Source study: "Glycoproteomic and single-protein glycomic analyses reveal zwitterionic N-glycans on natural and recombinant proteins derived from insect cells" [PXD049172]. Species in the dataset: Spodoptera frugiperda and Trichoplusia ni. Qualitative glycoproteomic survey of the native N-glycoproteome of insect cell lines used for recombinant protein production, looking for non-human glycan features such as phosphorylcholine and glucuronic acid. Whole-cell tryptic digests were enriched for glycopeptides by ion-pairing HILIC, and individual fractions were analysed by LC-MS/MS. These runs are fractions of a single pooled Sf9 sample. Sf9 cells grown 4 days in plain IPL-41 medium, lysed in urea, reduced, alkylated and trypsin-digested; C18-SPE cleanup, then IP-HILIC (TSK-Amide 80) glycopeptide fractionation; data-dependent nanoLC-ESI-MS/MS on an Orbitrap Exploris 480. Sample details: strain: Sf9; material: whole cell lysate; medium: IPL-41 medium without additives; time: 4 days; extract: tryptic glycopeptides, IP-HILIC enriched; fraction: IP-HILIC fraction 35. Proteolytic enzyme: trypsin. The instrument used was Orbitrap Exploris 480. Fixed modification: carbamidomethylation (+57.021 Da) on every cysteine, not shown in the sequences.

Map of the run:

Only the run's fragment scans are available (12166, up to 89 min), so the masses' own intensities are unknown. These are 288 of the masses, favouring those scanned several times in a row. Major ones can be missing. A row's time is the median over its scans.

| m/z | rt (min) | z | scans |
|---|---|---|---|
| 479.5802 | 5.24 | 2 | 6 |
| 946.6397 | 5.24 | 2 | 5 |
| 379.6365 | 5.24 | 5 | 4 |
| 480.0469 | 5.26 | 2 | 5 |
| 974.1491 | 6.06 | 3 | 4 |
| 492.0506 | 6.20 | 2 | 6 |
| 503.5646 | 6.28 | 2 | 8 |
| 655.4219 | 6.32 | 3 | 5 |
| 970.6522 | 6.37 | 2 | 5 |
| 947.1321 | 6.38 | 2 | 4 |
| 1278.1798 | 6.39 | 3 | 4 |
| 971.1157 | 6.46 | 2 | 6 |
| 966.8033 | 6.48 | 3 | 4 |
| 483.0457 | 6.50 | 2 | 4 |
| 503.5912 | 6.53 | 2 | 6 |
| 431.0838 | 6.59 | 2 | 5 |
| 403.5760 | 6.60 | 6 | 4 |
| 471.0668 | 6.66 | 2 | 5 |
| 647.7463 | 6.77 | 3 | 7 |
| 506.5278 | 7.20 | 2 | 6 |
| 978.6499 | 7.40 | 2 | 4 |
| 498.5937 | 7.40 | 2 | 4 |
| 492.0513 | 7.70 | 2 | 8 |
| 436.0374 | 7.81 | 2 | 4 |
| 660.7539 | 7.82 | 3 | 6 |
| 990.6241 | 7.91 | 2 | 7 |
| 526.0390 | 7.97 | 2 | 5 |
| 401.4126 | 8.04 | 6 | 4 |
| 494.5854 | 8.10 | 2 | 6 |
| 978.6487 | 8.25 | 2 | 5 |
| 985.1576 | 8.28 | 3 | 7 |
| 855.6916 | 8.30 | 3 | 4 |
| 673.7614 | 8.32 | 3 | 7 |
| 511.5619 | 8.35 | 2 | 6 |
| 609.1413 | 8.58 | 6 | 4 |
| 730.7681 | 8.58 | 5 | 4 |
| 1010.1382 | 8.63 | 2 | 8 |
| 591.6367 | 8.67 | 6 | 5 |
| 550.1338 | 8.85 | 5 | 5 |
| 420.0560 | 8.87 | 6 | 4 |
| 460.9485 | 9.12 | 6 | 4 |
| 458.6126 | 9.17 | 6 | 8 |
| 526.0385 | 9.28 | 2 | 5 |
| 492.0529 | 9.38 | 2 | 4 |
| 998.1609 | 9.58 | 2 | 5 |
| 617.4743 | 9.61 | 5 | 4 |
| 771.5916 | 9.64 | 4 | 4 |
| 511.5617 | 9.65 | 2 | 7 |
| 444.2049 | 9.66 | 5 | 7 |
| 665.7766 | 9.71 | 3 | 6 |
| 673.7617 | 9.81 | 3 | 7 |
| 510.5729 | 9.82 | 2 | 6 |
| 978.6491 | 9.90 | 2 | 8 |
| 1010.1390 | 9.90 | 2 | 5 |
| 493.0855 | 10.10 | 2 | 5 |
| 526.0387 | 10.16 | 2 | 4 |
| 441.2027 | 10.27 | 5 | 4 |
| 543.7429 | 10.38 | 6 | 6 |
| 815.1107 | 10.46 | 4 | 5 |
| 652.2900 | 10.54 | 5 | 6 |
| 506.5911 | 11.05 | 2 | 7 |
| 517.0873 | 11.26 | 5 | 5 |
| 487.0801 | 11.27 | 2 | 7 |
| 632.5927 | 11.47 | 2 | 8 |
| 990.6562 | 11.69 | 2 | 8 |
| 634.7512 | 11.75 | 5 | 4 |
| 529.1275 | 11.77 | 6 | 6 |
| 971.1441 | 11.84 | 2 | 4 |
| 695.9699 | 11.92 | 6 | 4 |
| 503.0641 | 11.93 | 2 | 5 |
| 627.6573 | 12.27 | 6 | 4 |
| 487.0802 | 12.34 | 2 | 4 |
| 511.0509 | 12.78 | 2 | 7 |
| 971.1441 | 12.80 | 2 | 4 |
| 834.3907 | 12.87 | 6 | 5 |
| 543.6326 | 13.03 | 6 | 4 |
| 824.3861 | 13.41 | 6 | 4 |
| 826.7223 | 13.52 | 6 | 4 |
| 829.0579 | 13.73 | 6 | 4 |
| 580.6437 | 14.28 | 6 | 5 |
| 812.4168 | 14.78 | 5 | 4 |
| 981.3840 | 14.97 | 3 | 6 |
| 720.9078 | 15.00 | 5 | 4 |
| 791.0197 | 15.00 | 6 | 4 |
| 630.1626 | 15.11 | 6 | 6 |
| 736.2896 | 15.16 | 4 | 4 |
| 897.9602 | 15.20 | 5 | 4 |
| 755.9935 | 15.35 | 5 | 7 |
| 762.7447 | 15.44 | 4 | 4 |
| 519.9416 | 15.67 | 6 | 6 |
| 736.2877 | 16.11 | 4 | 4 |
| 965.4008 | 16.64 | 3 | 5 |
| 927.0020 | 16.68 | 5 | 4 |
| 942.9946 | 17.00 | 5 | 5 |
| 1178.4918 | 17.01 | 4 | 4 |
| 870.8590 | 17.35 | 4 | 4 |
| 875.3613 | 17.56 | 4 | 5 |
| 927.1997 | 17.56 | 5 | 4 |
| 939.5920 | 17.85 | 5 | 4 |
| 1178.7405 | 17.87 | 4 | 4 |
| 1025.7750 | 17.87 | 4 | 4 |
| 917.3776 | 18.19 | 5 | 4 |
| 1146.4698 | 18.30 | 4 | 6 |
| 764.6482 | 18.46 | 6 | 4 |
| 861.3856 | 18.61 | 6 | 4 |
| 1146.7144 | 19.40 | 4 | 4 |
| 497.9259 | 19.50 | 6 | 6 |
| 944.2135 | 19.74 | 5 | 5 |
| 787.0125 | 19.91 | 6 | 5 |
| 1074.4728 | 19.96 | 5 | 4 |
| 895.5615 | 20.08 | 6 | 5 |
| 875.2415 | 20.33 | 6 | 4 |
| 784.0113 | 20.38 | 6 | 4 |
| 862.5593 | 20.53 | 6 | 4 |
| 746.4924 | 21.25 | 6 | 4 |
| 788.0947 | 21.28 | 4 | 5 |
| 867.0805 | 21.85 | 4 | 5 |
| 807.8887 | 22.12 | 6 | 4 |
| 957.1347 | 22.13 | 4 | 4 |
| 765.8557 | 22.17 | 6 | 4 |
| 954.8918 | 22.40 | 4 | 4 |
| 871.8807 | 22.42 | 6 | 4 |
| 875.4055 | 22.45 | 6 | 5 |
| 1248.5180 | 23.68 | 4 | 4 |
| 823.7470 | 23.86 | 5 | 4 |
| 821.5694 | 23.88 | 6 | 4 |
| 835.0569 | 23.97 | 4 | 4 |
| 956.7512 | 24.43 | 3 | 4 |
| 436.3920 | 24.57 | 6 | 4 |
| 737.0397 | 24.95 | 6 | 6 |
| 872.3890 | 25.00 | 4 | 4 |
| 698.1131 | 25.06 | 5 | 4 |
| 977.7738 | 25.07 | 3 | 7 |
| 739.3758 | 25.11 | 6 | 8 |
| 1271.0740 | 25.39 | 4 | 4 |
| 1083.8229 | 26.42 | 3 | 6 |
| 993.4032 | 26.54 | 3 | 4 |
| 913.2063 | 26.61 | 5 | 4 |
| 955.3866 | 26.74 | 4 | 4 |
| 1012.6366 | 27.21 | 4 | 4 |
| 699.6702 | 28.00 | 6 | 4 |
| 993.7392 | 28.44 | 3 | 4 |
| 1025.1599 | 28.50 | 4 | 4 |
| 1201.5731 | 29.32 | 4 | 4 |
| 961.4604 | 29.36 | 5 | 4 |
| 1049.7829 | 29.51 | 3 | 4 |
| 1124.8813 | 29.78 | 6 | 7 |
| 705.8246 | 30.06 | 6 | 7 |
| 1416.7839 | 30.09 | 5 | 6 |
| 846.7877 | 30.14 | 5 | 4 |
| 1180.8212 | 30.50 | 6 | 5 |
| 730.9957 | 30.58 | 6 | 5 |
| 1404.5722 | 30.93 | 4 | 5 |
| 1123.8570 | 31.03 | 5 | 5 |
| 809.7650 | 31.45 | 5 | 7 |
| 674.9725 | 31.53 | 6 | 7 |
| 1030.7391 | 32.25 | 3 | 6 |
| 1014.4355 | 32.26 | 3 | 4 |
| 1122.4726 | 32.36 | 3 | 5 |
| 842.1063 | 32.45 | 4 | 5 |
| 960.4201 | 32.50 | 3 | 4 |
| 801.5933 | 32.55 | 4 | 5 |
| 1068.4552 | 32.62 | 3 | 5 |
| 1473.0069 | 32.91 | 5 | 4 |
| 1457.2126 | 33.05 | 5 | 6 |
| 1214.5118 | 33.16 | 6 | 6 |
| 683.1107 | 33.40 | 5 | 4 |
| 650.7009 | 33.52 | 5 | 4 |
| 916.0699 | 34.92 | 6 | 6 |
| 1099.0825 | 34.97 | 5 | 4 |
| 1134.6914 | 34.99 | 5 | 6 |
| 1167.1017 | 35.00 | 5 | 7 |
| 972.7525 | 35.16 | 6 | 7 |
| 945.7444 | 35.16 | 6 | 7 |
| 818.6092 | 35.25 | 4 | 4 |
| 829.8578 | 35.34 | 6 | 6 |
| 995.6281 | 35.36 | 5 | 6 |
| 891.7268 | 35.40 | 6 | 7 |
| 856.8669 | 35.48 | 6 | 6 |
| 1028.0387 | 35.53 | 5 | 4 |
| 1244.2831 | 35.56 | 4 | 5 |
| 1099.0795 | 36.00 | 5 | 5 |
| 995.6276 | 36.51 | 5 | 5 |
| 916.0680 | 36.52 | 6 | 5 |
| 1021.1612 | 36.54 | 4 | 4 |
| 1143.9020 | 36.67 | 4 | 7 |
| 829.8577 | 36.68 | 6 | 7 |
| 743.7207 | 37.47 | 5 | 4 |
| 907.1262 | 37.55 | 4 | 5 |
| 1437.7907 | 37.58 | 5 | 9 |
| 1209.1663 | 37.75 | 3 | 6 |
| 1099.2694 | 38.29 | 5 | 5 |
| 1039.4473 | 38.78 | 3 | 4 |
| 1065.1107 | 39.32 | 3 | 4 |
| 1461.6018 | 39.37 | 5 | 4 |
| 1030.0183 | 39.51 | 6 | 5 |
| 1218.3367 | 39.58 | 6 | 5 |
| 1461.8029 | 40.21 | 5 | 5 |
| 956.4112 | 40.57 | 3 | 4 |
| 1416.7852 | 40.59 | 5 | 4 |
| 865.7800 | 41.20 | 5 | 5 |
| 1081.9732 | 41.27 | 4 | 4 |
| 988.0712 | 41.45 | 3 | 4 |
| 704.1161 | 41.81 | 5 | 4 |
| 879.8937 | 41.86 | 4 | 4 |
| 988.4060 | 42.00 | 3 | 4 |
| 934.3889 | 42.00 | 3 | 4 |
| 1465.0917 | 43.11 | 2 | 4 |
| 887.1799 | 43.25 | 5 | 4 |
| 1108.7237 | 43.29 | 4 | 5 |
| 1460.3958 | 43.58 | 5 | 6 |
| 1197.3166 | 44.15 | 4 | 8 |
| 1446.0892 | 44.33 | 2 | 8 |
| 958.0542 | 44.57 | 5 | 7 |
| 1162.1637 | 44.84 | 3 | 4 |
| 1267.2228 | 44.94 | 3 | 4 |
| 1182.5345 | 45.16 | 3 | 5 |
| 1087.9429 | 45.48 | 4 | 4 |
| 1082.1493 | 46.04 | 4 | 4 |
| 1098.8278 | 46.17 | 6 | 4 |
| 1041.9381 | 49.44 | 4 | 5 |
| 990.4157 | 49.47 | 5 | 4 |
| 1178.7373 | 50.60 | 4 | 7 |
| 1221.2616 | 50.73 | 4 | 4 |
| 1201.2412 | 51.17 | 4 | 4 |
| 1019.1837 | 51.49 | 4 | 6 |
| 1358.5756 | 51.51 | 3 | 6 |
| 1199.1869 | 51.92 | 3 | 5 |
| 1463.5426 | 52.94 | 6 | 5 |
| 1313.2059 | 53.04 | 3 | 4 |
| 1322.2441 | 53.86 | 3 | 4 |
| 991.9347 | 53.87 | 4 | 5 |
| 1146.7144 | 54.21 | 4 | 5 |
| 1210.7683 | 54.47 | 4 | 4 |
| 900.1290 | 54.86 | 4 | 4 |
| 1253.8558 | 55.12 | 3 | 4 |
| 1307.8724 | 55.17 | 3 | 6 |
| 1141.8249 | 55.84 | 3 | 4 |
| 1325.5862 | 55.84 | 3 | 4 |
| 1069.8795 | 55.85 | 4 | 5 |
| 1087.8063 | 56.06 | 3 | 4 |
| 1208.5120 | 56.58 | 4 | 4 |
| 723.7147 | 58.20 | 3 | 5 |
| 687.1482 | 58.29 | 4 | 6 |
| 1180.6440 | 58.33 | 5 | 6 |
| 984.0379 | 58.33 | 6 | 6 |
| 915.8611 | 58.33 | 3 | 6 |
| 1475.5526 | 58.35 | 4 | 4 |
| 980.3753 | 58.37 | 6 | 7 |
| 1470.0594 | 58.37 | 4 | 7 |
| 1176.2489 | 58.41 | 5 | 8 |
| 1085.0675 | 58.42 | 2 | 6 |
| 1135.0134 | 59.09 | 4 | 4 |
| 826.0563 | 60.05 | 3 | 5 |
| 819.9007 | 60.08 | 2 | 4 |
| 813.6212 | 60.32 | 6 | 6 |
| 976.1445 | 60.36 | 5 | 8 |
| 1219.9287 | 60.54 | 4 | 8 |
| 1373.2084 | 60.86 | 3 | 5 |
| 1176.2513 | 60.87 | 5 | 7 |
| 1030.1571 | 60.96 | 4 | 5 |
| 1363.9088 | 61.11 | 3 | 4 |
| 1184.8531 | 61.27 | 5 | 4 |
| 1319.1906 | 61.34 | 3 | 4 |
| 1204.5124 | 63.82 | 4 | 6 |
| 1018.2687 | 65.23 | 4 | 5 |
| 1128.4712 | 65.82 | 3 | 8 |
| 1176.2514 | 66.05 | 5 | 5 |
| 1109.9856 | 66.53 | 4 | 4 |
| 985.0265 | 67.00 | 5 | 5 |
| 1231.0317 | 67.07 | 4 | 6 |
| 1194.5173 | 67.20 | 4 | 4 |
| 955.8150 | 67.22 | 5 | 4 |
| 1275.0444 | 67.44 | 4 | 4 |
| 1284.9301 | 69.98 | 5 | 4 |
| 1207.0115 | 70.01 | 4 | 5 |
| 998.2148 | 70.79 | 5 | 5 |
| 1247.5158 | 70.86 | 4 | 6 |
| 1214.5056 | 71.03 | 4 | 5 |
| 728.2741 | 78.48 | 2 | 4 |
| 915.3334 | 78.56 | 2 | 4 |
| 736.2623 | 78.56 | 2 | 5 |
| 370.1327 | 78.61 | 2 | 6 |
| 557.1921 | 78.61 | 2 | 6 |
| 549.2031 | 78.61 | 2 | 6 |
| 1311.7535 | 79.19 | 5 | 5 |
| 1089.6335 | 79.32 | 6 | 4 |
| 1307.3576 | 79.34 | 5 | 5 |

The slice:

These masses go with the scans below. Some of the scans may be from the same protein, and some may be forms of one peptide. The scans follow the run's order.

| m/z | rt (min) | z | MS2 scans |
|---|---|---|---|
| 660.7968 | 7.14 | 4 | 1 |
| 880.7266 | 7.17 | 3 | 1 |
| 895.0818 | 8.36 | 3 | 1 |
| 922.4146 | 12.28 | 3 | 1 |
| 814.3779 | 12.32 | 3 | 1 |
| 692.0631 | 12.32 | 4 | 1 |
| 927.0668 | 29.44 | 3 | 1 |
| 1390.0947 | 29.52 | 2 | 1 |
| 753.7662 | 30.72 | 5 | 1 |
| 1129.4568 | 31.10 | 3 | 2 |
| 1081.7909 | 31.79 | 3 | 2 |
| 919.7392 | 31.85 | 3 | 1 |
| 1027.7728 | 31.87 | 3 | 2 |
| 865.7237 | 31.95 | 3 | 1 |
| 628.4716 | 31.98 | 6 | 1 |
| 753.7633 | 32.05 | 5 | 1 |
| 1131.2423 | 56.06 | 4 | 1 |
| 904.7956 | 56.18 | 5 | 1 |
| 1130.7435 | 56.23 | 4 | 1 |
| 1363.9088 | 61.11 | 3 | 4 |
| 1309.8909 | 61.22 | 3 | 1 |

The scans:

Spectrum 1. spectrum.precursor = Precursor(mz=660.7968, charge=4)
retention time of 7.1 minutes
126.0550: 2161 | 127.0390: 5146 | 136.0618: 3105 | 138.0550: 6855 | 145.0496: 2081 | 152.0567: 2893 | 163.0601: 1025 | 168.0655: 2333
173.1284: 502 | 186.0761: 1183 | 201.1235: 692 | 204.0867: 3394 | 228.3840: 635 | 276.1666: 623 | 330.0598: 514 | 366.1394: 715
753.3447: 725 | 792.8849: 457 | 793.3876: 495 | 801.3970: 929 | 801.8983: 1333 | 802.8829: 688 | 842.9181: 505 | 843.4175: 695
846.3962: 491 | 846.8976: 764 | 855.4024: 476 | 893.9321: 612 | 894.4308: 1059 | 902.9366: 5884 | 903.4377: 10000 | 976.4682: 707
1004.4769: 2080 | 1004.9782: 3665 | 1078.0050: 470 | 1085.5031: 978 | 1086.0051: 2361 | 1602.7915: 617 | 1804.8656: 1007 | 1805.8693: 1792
Best hit: none found

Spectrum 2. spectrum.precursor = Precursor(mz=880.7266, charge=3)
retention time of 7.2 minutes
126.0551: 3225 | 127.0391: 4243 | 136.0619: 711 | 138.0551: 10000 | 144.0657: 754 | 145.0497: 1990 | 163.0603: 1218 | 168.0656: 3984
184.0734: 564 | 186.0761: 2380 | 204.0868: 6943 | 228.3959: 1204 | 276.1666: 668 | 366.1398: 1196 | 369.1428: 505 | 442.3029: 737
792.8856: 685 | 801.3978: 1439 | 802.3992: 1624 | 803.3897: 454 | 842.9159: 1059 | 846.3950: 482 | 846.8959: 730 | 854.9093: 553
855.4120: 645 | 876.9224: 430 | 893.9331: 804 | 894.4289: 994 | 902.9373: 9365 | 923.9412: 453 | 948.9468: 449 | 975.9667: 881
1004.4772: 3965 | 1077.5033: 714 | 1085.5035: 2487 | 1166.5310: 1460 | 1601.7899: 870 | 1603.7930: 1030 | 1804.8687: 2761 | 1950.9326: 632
Best hit: none found

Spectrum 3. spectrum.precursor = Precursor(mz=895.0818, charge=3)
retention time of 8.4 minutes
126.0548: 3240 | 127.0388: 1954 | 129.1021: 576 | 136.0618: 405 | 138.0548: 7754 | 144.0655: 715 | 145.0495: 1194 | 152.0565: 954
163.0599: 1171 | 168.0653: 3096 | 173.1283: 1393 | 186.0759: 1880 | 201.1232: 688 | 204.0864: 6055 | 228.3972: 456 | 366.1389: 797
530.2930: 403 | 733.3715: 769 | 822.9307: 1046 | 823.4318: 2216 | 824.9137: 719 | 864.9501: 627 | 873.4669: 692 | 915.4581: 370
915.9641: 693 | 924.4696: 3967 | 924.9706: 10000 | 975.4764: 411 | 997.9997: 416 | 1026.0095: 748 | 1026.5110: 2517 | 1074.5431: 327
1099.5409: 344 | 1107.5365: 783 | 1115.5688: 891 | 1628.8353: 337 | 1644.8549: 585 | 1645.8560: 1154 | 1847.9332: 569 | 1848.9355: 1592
Best hit: TVTESQKVNQPN(HexNAc2Hex3Fuc1)ATK (90%)
Source protein: SFRICE_009735 (SFRICE_009735, A0A2H1W1A1)
Explained peaks: 138.0548 (HexNAc fragment), 204.0864 (HexNAc), 924.4696 (Y1++), 168.0653 (HexNAc-2H2O), 186.0759 (HexNAc-H2O), 173.1283 (a2), 1645.8560 (Y0 M+1), 822.9307 (Y0++), 1115.5688 (b10), 366.1389 (HexHexNAc), 1026.0095 (Y2++), 144.0655 (HexNAc fragment), 873.4669 (b8), 201.1232 (b2), 1644.8549 (Y0), 129.1021 (y1-H2O), 1847.9332 (Y1), 530.2930 (y5)

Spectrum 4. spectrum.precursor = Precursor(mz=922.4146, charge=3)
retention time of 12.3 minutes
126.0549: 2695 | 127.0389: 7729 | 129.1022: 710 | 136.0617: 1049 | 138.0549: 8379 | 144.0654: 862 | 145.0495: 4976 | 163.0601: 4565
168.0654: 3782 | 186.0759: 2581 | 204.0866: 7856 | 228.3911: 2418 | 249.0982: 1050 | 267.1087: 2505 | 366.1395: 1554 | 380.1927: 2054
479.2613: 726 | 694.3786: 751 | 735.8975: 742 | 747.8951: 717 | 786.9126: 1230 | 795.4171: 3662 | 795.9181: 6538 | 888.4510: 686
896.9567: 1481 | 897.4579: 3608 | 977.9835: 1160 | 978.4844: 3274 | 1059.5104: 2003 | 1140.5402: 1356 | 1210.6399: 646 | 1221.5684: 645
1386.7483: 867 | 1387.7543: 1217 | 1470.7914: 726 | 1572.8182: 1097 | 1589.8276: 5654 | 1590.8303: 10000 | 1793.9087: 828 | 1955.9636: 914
Best hit: EHIVYLKN(HexNAc2Hex6)NTR (90%)
Source protein: Integrin alpha-PS1 isoform X1 (LOC118268865, A0A9R0D4A8)
Explained peaks: 1590.8303 (Y1 M+1), 138.0549 (HexNAc fragment), 204.0866 (HexNAc), 795.9181 (Y1++ M+1), 1589.8276 (Y1), 168.0654 (HexNAc-2H2O), 795.4171 (Y1++), 186.0759 (HexNAc-H2O), 267.1087 (b2), 380.1927 (b3), 366.1395 (HexHexNAc), 896.9567 (Y2++), 1387.7543 (Y0 M+1), 977.9835 (Y3++), 249.0982 (b2-H2O), 1386.7483 (Y0), 144.0654 (HexNAc fragment), 479.2613 (b4)

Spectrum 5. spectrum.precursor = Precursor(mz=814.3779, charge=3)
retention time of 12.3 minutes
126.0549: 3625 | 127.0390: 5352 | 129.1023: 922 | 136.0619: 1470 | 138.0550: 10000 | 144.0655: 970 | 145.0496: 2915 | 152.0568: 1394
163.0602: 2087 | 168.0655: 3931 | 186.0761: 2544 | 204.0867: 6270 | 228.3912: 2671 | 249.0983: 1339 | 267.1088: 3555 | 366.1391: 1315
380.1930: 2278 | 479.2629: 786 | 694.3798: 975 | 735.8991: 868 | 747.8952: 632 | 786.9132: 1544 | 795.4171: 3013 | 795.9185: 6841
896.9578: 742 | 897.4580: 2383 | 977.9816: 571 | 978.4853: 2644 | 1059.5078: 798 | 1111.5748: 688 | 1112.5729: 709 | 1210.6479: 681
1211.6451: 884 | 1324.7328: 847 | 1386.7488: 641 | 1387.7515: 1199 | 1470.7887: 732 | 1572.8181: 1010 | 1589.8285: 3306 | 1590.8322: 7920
Best hit: EHIVYLKN(HexNAc2Hex4)NTR (90%)
Source protein: Integrin alpha-PS1 isoform X1 (LOC118268865, A0A9R0D4A8)
Explained peaks: 138.0550 (HexNAc fragment), 204.0867 (HexNAc), 168.0655 (HexNAc-2H2O), 267.1088 (b2), 1589.8285 (Y1), 795.4171 (Y1++), 186.0761 (HexNAc-H2O), 380.1930 (b3), 249.0983 (b2-H2O), 366.1391 (HexHexNAc), 144.0655 (HexNAc fragment), 479.2629 (b4), 896.9578 (Y2++), 1112.5729 (b9 M+1), 1111.5748 (b9), 1386.7488 (Y0), 977.9816 (Y3++)

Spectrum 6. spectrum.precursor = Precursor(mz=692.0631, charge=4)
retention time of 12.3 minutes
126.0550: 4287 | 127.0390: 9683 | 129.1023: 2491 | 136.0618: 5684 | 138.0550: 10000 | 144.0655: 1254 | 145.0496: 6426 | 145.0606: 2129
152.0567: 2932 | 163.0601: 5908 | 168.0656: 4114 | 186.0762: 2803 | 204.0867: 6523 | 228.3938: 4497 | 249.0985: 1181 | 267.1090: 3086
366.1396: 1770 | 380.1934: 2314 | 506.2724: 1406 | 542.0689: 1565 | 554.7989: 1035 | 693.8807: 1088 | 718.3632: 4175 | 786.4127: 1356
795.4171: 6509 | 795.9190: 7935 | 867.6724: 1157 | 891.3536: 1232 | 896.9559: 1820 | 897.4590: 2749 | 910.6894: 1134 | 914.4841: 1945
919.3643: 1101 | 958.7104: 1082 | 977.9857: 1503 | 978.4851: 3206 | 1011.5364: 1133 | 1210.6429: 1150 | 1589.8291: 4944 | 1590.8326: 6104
Best hit: EHIVYLKN(HexNAc2Hex6)NTR (90%)
Source protein: Integrin alpha-PS1 isoform X1 (LOC118268865, A0A9R0D4A8)
Explained peaks: 138.0550 (HexNAc fragment), 795.9190 (Y1++ M+1), 204.0867 (HexNAc), 795.4171 (Y1++), 1590.8326 (Y1 M+1), 1589.8291 (Y1), 168.0656 (HexNAc-2H2O), 978.4851 (Y3++ M+1), 267.1090 (b2), 186.0762 (HexNAc-H2O), 897.4590 (Y2++ M+1), 380.1934 (b3), 896.9559 (Y2++), 366.1396 (HexHexNAc), 977.9857 (Y3++), 144.0655 (HexNAc fragment), 249.0985 (b2-H2O), 693.8807 (Y0++)

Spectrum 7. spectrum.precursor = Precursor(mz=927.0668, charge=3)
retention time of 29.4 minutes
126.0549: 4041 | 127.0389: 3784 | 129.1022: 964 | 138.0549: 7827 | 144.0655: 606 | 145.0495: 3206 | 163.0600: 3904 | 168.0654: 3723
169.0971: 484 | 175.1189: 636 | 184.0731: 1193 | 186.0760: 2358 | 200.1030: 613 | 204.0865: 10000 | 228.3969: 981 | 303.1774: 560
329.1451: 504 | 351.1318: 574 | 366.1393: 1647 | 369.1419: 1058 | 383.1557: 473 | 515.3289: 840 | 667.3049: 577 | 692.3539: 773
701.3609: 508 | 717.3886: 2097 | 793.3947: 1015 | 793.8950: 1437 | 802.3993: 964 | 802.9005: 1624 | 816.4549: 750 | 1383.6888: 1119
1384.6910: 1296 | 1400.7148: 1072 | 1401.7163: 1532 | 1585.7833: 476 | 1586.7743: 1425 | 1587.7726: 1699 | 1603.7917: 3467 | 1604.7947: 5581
Best hit: QAEAAN(HexNAc2Hex6)VSDLVQR (90%)
Source protein: Alpha-(1,6)-fucosyltransferase isoform X1 (LOC118267390, A0A9R0DN98)
Explained peaks: 204.0865 (HexNAc), 138.0549 (HexNAc fragment), 1604.7947 (Y1 M+1), 168.0654 (HexNAc-2H2O), 1603.7917 (Y1), 186.0760 (HexNAc-H2O), 717.3886 (y6), 366.1393 (HexHexNAc), 802.9005 (Y1++ M+1), 1401.7163 (Y0 M+1), 1400.7148 (Y0), 802.3993 (Y1++), 515.3289 (y4), 816.4549 (y7), 175.1189 (y1), 200.1030 (b2), 144.0655 (HexNAc fragment), 667.3049 (b7-NH3), 303.1774 (y2), 329.1451 (b3), 383.1557 (b4-NH3)

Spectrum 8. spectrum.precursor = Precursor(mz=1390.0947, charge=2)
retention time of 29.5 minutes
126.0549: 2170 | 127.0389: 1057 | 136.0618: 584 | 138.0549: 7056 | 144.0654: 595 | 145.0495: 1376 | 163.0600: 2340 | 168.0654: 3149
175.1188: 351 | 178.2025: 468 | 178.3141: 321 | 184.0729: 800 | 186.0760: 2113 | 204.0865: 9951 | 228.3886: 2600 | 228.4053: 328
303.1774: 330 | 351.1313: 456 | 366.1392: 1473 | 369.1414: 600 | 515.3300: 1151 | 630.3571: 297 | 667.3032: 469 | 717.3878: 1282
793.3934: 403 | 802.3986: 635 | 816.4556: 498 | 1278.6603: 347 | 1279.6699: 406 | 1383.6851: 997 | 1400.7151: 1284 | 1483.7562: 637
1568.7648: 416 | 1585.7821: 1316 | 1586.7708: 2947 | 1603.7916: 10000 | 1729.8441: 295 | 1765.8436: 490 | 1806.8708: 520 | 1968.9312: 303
Best hit: QAEAAN(HexNAc2Hex6)VSDLVQR (90%)
Source protein: Alpha-(1,6)-fucosyltransferase isoform X1 (LOC118267390, A0A9R0DN98)
Explained peaks: 1603.7916 (Y1), 204.0865 (HexNAc), 138.0549 (HexNAc fragment), 168.0654 (HexNAc-2H2O), 186.0760 (HexNAc-H2O), 366.1392 (HexHexNAc), 1400.7151 (Y0), 717.3878 (y6), 515.3300 (y4), 802.3986 (Y1++), 144.0654 (HexNAc fragment), 1806.8708 (Y2), 816.4556 (y7), 667.3032 (b7-NH3), 175.1188 (y1), 303.1774 (y2), 1968.9312 (Y3), 630.3571 (y5)

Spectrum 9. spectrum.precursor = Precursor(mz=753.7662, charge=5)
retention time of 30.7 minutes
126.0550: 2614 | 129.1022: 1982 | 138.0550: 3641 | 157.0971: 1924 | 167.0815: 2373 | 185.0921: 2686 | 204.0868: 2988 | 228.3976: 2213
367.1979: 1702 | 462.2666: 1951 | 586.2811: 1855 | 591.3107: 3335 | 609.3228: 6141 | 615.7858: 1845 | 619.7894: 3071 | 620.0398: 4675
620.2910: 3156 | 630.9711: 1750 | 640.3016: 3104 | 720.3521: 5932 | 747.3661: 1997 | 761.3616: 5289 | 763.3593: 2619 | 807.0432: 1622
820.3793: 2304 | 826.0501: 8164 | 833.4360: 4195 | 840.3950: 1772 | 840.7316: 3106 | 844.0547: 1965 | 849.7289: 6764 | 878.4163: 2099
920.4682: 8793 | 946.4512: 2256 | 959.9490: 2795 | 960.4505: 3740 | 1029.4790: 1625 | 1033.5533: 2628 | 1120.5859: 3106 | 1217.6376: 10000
Best hit: ERHNRPTANGHNHPHYPTTSNGAPSLSLEETVSR with an M+1 precursor (70%); alternatively ERHNRPTANGHNHPHYPTTSN(deam)GAPSLSLEETVSR (20%)
The 1 Da shift has two readings: isotope or deamidation.
Source protein: Uncharacterized protein LOC126911793 (LOC126911793, A0A9R0EZZ2)
Explained peaks, taking the likeliest candidate: 1217.6376 (y11), 920.4682 (y8), 826.0501 (b22+++), 849.7289 (b23+++), 609.3228 (y11++), 720.3521 (y6), 761.3616 (b13++), 833.4360 (y7), 960.4505 (b16++ M+1), 591.3107 (y5), 1120.5859 (y10), 640.3016 (b16+++), 959.9490 (b16++), 185.0921 (internal PS), 1033.5533 (y9), 167.0815 (internal PS-H2O), 878.4163 (b15++), 462.2666 (y4), 157.0971 (internal PS-CO), 807.0432 (b21+++)

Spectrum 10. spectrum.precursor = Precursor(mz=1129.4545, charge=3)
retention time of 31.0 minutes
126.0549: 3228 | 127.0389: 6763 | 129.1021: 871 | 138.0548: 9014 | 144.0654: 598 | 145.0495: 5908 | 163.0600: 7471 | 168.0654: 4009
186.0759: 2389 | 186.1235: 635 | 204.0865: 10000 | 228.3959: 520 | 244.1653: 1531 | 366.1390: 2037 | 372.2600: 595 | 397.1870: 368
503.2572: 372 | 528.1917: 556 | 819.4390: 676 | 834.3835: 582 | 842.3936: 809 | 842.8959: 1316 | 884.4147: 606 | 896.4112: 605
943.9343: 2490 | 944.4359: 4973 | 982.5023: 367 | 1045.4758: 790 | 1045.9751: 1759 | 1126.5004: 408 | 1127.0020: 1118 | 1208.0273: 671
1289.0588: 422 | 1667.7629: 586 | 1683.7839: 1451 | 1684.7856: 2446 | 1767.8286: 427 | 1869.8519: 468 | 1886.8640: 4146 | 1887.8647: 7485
Best hit: YGGFYN(HexNAc2Hex8)YSCTVKPK (90%)
Source protein: SFRICE_014171 (LOC118266471, A0A2H1VUB0)
Explained peaks: 204.0865 (HexNAc), 138.0548 (HexNAc fragment), 1887.8647 (Y1 M+1), 944.4359 (Y1++ M+1), 1886.8640 (Y1), 168.0654 (HexNAc-2H2O), 943.9343 (Y1++), 1684.7856 (Y0 M+1), 186.0759 (HexNAc-H2O), 366.1390 (HexHexNAc), 1045.9751 (Y2++ M+1), 244.1653 (y2), 1683.7839 (Y0), 842.8959 (Y0++ M+1), 129.1021 (y1-H2O), 842.3936 (Y0++), 1045.4758 (Y2++), 819.4390 (y7), 144.0654 (HexNAc fragment), 372.2600 (y3), 528.1917 (Hex2HexNAc), 1126.5004 (Y3++), 982.5023 (y8)

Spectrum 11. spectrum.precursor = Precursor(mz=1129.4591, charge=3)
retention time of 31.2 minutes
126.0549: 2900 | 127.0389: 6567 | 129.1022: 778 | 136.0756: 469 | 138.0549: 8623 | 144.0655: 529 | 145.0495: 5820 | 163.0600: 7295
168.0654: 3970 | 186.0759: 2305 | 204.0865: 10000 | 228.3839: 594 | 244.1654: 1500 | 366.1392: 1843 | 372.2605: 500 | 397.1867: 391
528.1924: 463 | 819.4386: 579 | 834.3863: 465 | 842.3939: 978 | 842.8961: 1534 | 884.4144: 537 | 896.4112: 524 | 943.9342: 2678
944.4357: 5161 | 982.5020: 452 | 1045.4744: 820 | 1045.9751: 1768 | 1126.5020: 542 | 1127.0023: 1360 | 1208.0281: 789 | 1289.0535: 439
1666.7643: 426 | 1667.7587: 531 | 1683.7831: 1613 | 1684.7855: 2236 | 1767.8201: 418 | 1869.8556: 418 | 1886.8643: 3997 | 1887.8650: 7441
Best hit: YGGFYN(HexNAc2Hex8)YSCTVKPK (90%)
Source protein: SFRICE_014171 (LOC118266471, A0A2H1VUB0)
Explained peaks: 204.0865 (HexNAc), 138.0549 (HexNAc fragment), 1887.8650 (Y1 M+1), 944.4357 (Y1++ M+1), 1886.8643 (Y1), 168.0654 (HexNAc-2H2O), 943.9342 (Y1++), 186.0759 (HexNAc-H2O), 1684.7855 (Y0 M+1), 366.1392 (HexHexNAc), 1045.9751 (Y2++ M+1), 1683.7831 (Y0), 842.8961 (Y0++ M+1), 244.1654 (y2), 1127.0023 (Y3++ M+1), 842.3939 (Y0++), 1045.4744 (Y2++), 129.1022 (y1-H2O), 819.4386 (y7), 1126.5020 (Y3++), 144.0655 (HexNAc fragment), 372.2605 (y3), 136.0756 (imm Y), 528.1924 (Hex2HexNAc), 982.5020 (y8)

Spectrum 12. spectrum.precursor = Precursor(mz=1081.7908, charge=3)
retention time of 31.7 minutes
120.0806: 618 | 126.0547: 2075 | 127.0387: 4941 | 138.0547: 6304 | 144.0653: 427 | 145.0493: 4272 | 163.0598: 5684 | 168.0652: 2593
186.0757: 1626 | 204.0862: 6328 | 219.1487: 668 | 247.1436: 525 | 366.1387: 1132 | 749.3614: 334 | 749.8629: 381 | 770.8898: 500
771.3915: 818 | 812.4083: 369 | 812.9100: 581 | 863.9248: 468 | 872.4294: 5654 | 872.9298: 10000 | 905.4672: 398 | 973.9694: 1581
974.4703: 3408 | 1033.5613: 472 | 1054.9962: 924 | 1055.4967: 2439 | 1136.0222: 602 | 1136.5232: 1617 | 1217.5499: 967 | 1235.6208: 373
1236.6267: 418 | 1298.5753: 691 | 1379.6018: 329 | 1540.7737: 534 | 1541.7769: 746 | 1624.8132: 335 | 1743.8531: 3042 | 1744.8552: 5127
Best hit: unknown

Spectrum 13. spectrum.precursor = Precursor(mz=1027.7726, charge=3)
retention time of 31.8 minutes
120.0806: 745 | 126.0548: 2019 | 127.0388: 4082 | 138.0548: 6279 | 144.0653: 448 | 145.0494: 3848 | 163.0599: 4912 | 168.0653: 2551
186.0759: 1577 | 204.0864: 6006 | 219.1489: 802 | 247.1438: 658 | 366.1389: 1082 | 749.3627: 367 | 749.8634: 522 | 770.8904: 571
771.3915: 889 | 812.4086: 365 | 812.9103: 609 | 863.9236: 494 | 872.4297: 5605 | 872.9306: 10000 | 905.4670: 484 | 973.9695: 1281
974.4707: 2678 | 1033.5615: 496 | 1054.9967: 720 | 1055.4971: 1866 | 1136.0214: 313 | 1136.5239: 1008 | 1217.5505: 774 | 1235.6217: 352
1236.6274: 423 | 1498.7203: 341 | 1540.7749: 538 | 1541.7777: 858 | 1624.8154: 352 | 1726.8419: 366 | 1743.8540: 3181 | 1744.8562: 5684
Best hit: no reliable match

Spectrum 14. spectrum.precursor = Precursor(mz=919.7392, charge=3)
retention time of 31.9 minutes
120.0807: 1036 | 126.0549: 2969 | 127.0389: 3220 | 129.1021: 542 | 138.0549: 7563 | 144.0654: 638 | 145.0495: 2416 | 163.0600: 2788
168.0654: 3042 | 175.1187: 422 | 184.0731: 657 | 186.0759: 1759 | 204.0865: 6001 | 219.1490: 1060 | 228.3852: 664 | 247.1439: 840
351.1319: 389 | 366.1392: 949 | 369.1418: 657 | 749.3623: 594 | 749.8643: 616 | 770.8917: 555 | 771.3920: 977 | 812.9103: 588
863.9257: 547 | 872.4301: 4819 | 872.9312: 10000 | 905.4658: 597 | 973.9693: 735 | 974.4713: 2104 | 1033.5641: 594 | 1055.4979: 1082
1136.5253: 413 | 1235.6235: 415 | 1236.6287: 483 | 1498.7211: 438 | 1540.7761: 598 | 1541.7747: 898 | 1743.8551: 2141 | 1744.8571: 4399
Best hit: not identified

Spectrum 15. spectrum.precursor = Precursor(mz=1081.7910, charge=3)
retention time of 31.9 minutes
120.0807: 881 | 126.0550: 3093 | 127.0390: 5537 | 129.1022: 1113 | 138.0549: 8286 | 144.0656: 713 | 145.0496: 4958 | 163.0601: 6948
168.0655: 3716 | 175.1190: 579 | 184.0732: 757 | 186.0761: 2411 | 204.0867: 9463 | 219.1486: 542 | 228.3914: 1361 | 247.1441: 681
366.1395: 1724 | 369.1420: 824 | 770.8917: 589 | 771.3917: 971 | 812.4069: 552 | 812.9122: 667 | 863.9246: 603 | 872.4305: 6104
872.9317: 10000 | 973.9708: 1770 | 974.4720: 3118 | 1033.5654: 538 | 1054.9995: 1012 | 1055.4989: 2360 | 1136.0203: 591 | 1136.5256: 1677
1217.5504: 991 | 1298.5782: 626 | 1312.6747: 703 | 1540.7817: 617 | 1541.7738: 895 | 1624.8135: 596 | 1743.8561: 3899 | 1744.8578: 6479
Best hit: unassigned

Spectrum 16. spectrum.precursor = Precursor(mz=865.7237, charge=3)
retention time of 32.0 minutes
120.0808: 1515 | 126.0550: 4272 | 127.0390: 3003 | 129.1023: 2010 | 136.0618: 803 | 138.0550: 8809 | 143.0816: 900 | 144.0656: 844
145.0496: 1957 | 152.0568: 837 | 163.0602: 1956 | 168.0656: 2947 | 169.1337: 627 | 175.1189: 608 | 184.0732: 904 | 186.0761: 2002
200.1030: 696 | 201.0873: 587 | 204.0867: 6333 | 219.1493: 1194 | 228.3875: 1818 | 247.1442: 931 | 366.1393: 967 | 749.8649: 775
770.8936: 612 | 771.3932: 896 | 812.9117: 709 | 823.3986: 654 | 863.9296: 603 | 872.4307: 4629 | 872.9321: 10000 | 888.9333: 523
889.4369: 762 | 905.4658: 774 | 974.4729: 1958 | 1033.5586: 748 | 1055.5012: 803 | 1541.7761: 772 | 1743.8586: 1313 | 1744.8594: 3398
Best hit: no confident match

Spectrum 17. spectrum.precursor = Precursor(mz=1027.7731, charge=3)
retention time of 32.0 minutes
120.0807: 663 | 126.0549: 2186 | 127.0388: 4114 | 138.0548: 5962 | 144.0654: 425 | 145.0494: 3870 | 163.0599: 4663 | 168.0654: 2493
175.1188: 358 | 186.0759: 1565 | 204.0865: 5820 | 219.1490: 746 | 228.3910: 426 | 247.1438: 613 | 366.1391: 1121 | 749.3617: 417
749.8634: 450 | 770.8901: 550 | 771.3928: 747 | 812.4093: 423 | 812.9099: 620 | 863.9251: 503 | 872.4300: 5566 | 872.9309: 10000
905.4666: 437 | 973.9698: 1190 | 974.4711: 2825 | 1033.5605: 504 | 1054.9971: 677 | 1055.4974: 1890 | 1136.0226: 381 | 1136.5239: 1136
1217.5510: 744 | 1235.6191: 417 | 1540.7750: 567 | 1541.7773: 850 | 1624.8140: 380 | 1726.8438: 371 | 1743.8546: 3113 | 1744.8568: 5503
Best hit: no peptide assigned

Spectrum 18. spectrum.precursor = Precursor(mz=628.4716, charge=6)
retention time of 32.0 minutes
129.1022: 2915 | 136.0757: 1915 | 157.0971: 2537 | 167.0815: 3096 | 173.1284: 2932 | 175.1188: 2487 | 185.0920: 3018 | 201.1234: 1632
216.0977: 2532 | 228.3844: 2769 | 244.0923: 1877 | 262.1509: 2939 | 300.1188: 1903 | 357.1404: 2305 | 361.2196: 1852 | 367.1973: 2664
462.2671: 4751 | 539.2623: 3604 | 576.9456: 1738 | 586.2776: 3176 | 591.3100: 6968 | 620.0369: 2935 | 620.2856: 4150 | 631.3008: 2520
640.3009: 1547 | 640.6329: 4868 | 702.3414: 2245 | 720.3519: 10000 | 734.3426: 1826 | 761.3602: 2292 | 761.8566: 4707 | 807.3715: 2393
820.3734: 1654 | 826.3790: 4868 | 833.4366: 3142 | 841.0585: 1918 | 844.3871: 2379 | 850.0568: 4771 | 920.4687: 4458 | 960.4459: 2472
Best hit: ERHNRPTAN(deam)GHNHPHYPTTSNGAPSLSLEETVSR with an M+1 precursor (75%); alternatively ERHN(deam)RPTANGHNHPHYPTTSNGAPSLSLEETVSR with an M+1 precursor (10%)
Source protein: Uncharacterized protein LOC126911793 (LOC126911793, A0A9R0EZZ2)
Explained peaks, taking the likeliest candidate: 720.3519 (y6), 591.3100 (y5), 640.6329 (b16+++), 826.3790 (b22+++), 850.0568 (b23+++), 462.2671 (y4), 761.8566 (b13++), 920.4687 (y8), 539.2623 (b9++), 586.2776 (b15+++), 833.4366 (y7), 167.0815 (internal PS-H2O), 185.0920 (internal PS), 262.1509 (y2), 173.1284 (internal SL-CO), 157.0971 (internal PS-CO), 175.1188 (y1), 960.4459 (b16++), 807.3715 (b21+++), 702.3414 (y6-H2O), 136.0757 (imm Y), 244.0923 (internal AN(deam)G), 361.2196 (y3), 201.1234 (internal SL)

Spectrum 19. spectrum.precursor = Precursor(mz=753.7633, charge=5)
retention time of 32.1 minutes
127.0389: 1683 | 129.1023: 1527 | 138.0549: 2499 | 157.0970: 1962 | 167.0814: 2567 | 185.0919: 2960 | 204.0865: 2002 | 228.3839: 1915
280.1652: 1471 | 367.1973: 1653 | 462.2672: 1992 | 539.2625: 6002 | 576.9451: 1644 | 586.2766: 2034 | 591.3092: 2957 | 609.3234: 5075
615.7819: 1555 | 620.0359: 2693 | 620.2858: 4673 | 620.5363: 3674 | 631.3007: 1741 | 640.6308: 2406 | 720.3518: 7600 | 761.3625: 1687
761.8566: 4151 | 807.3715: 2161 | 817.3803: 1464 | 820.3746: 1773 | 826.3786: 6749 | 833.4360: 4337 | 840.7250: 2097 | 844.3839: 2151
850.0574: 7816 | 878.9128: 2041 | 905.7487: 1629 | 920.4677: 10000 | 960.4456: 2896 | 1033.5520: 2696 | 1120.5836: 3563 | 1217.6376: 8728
Best hit: ERHNRPTAN(deam)GHNHPHYPTTSNGAPSLSLEETVSR (50%); alternatively ER(cit)HNRPTANGHNHPHYPTTSNGAPSLSLEETVSR (20%); alternatively ERHNR(cit)PTANGHNHPHYPTTSNGAPSLSLEETVSR (5%); alternatively ERHN(deam)RPTANGHNHPHYPTTSNGAPSLSLEETVSR (5%)
The site of the modification is ambiguous.
Source protein: Uncharacterized protein LOC126911793 (LOC126911793, A0A9R0EZZ2)
Explained peaks, taking the likeliest candidate: 920.4677 (y8), 1217.6376 (y11), 850.0574 (b23+++), 720.3518 (y6), 826.3786 (b22+++), 539.2625 (b9++), 609.3234 (y11++), 833.4360 (y7), 761.8566 (b13++), 1120.5836 (y10), 185.0919 (internal PS), 591.3092 (y5), 960.4456 (b16++), 1033.5520 (y9), 167.0814 (internal PS-H2O), 640.6308 (b16+++), 807.3715 (b21+++), 878.9128 (b15++), 586.2766 (b15+++), 462.2672 (y4), 157.0970 (internal PS-CO)

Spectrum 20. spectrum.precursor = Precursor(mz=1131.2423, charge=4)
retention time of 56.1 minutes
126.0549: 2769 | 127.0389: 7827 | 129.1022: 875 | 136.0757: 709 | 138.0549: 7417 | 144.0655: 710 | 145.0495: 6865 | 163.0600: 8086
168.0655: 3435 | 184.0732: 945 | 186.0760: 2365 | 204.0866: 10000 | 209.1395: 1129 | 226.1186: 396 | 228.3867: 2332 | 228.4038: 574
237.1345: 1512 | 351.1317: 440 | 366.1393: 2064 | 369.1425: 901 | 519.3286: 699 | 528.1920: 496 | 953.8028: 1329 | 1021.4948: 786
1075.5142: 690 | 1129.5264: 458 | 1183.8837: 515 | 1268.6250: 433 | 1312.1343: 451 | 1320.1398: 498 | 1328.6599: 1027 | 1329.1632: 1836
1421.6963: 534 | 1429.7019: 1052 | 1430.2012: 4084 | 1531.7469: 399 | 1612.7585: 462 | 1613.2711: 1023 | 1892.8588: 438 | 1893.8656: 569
Best hit: no reliable match

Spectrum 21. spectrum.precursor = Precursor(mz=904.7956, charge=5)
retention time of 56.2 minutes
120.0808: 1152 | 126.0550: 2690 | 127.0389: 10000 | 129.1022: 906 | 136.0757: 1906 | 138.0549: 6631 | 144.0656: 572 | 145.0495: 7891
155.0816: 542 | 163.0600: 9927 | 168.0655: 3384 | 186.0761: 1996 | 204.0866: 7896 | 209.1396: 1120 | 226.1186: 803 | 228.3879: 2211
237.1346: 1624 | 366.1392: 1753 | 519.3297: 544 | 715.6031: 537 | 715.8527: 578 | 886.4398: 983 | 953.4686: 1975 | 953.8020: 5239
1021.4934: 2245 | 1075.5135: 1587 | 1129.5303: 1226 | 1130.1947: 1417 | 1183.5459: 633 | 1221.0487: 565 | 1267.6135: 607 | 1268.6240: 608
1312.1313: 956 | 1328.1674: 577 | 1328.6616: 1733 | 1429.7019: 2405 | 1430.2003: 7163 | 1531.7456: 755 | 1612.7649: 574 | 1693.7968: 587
Best hit: no peptide assigned

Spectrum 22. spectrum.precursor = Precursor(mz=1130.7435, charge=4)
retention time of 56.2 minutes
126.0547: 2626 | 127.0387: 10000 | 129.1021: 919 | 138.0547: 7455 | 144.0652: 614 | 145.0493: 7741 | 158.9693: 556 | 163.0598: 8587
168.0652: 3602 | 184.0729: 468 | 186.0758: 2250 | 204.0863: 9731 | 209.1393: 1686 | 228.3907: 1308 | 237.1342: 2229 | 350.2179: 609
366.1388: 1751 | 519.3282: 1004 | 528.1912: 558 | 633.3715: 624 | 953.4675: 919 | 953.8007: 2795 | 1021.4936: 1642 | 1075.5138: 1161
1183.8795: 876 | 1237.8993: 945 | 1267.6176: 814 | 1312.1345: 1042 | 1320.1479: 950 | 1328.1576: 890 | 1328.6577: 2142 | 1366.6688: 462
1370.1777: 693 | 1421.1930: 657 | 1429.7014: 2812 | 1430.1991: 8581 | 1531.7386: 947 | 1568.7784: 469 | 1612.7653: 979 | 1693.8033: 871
Best hit: HVICTSFN(HexNAc2Hex9)KTTVTCMLENPFKK (90%)
Source protein: Integrin alpha-PS1 isoform X1 (LOC118268865, A0A9R0D4A8)
Explained peaks: 204.0863 (HexNAc), 1430.1991 (Y1++ M+1), 138.0547 (HexNAc fragment), 168.0652 (HexNAc-2H2O), 1429.7014 (Y1++), 953.8007 (Y1+++ M+1), 186.0758 (HexNAc-H2O), 237.1342 (b2), 1328.6577 (Y0++ M+1), 366.1388 (HexHexNAc), 209.1393 (a2), 519.3282 (y4), 129.1021 (y1-H2O), 953.4675 (Y1+++), 1328.1576 (Y0++), 1267.6176 (y10), 633.3715 (y5), 144.0652 (HexNAc fragment), 350.2179 (b3), 528.1912 (Hex2HexNAc), 1568.7784 (y13)

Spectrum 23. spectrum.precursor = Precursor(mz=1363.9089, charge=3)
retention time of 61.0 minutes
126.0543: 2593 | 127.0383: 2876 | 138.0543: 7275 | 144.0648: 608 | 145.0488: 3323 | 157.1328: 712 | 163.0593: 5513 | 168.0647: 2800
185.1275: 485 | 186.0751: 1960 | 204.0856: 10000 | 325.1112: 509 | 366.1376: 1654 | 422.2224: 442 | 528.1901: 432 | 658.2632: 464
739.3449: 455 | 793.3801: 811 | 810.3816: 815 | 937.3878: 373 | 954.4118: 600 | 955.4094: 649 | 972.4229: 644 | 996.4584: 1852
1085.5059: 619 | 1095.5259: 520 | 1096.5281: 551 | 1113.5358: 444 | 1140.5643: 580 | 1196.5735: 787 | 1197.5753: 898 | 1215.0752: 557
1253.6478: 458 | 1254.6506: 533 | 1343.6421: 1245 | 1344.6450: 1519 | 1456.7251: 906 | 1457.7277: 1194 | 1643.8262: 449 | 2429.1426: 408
Best hit: unknown

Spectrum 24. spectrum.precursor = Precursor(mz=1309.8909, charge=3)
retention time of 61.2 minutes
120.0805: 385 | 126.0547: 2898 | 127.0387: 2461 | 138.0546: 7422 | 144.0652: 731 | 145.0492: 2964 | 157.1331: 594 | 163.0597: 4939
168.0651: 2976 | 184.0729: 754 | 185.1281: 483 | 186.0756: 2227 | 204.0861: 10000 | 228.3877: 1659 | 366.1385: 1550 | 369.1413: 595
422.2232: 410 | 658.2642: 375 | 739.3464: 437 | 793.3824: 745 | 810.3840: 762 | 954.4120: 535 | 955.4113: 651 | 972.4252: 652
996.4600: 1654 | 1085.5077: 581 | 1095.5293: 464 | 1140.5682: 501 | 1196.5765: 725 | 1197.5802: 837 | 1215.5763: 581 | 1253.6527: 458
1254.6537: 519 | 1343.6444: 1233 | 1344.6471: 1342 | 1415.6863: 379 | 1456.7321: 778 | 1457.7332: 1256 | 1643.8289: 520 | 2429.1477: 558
Best hit: no confident match

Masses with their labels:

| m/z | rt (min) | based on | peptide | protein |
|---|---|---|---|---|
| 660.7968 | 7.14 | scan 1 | no label | - |
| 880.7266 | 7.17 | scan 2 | no label | - |
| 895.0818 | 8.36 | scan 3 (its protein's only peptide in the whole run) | TVTESQKVNQPN(HexNAc2Hex3Fuc1)ATK | SFRICE_009735 (A0A2H1W1A1) (rests on one peptide) |
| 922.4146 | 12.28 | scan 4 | EHIVYLKN(HexNAc2Hex6)NTR | Integrin alpha-PS1 isoform X1 (A0A9R0D4A8) |
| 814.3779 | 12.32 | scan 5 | EHIVYLKN(HexNAc2Hex4)NTR | Integrin alpha-PS1 isoform X1 (A0A9R0D4A8) |
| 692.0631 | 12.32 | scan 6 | EHIVYLKN(HexNAc2Hex6)NTR | Integrin alpha-PS1 isoform X1 (A0A9R0D4A8) |
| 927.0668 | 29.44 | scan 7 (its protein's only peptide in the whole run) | QAEAAN(HexNAc2Hex6)VSDLVQR | Alpha-(1,6)-fucosyltransferase isoform X1 (A0A9R0DN98) (rests on one peptide) |
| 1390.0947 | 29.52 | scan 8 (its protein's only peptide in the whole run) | QAEAAN(HexNAc2Hex6)VSDLVQR | Alpha-(1,6)-fucosyltransferase isoform X1 (A0A9R0DN98) (rests on one peptide) |
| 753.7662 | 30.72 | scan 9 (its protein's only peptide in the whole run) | ERHNRPTANGHNHPHYPTTSNGAPSLSLEETVSR with an M+1 precursor (uncertain) | Uncharacterized protein LOC126911793 (A0A9R0EZZ2) (rests on one peptide) |
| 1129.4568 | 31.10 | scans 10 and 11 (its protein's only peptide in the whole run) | YGGFYN(HexNAc2Hex8)YSCTVKPK | SFRICE_014171 (A0A2H1VUB0) (rests on one peptide) |
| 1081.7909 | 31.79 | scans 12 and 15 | no label | - |
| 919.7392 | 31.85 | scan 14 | no label | - |
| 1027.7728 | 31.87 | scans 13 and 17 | no label | - |
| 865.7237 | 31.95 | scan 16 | no label | - |
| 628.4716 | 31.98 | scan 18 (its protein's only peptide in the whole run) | ERHNRPTAN(deam)GHNHPHYPTTSNGAPSLSLEETVSR with an M+1 precursor (uncertain) | Uncharacterized protein LOC126911793 (A0A9R0EZZ2) (rests on one peptide) |
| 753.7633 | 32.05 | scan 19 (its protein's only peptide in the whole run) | ERHNRPTAN(deam)GHNHPHYPTTSNGAPSLSLEETVSR (site uncertain) | Uncharacterized protein LOC126911793 (A0A9R0EZZ2) (rests on one peptide) |
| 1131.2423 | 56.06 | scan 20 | no label | - |
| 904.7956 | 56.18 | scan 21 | no label | - |
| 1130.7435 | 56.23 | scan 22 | HVICTSFN(HexNAc2Hex9)KTTVTCMLENPFKK | Integrin alpha-PS1 isoform X1 (A0A9R0D4A8) |
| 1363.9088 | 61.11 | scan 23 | no label | - |
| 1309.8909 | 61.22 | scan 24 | no label | - |

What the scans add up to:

- Scans 4, 5, 6 and 22: 2 peptides of Integrin alpha-PS1 isoform X1 (LOC118268865, A0A9R0D4A8). These scans cover residues 575-585 and 711-732 of its 1118 residues.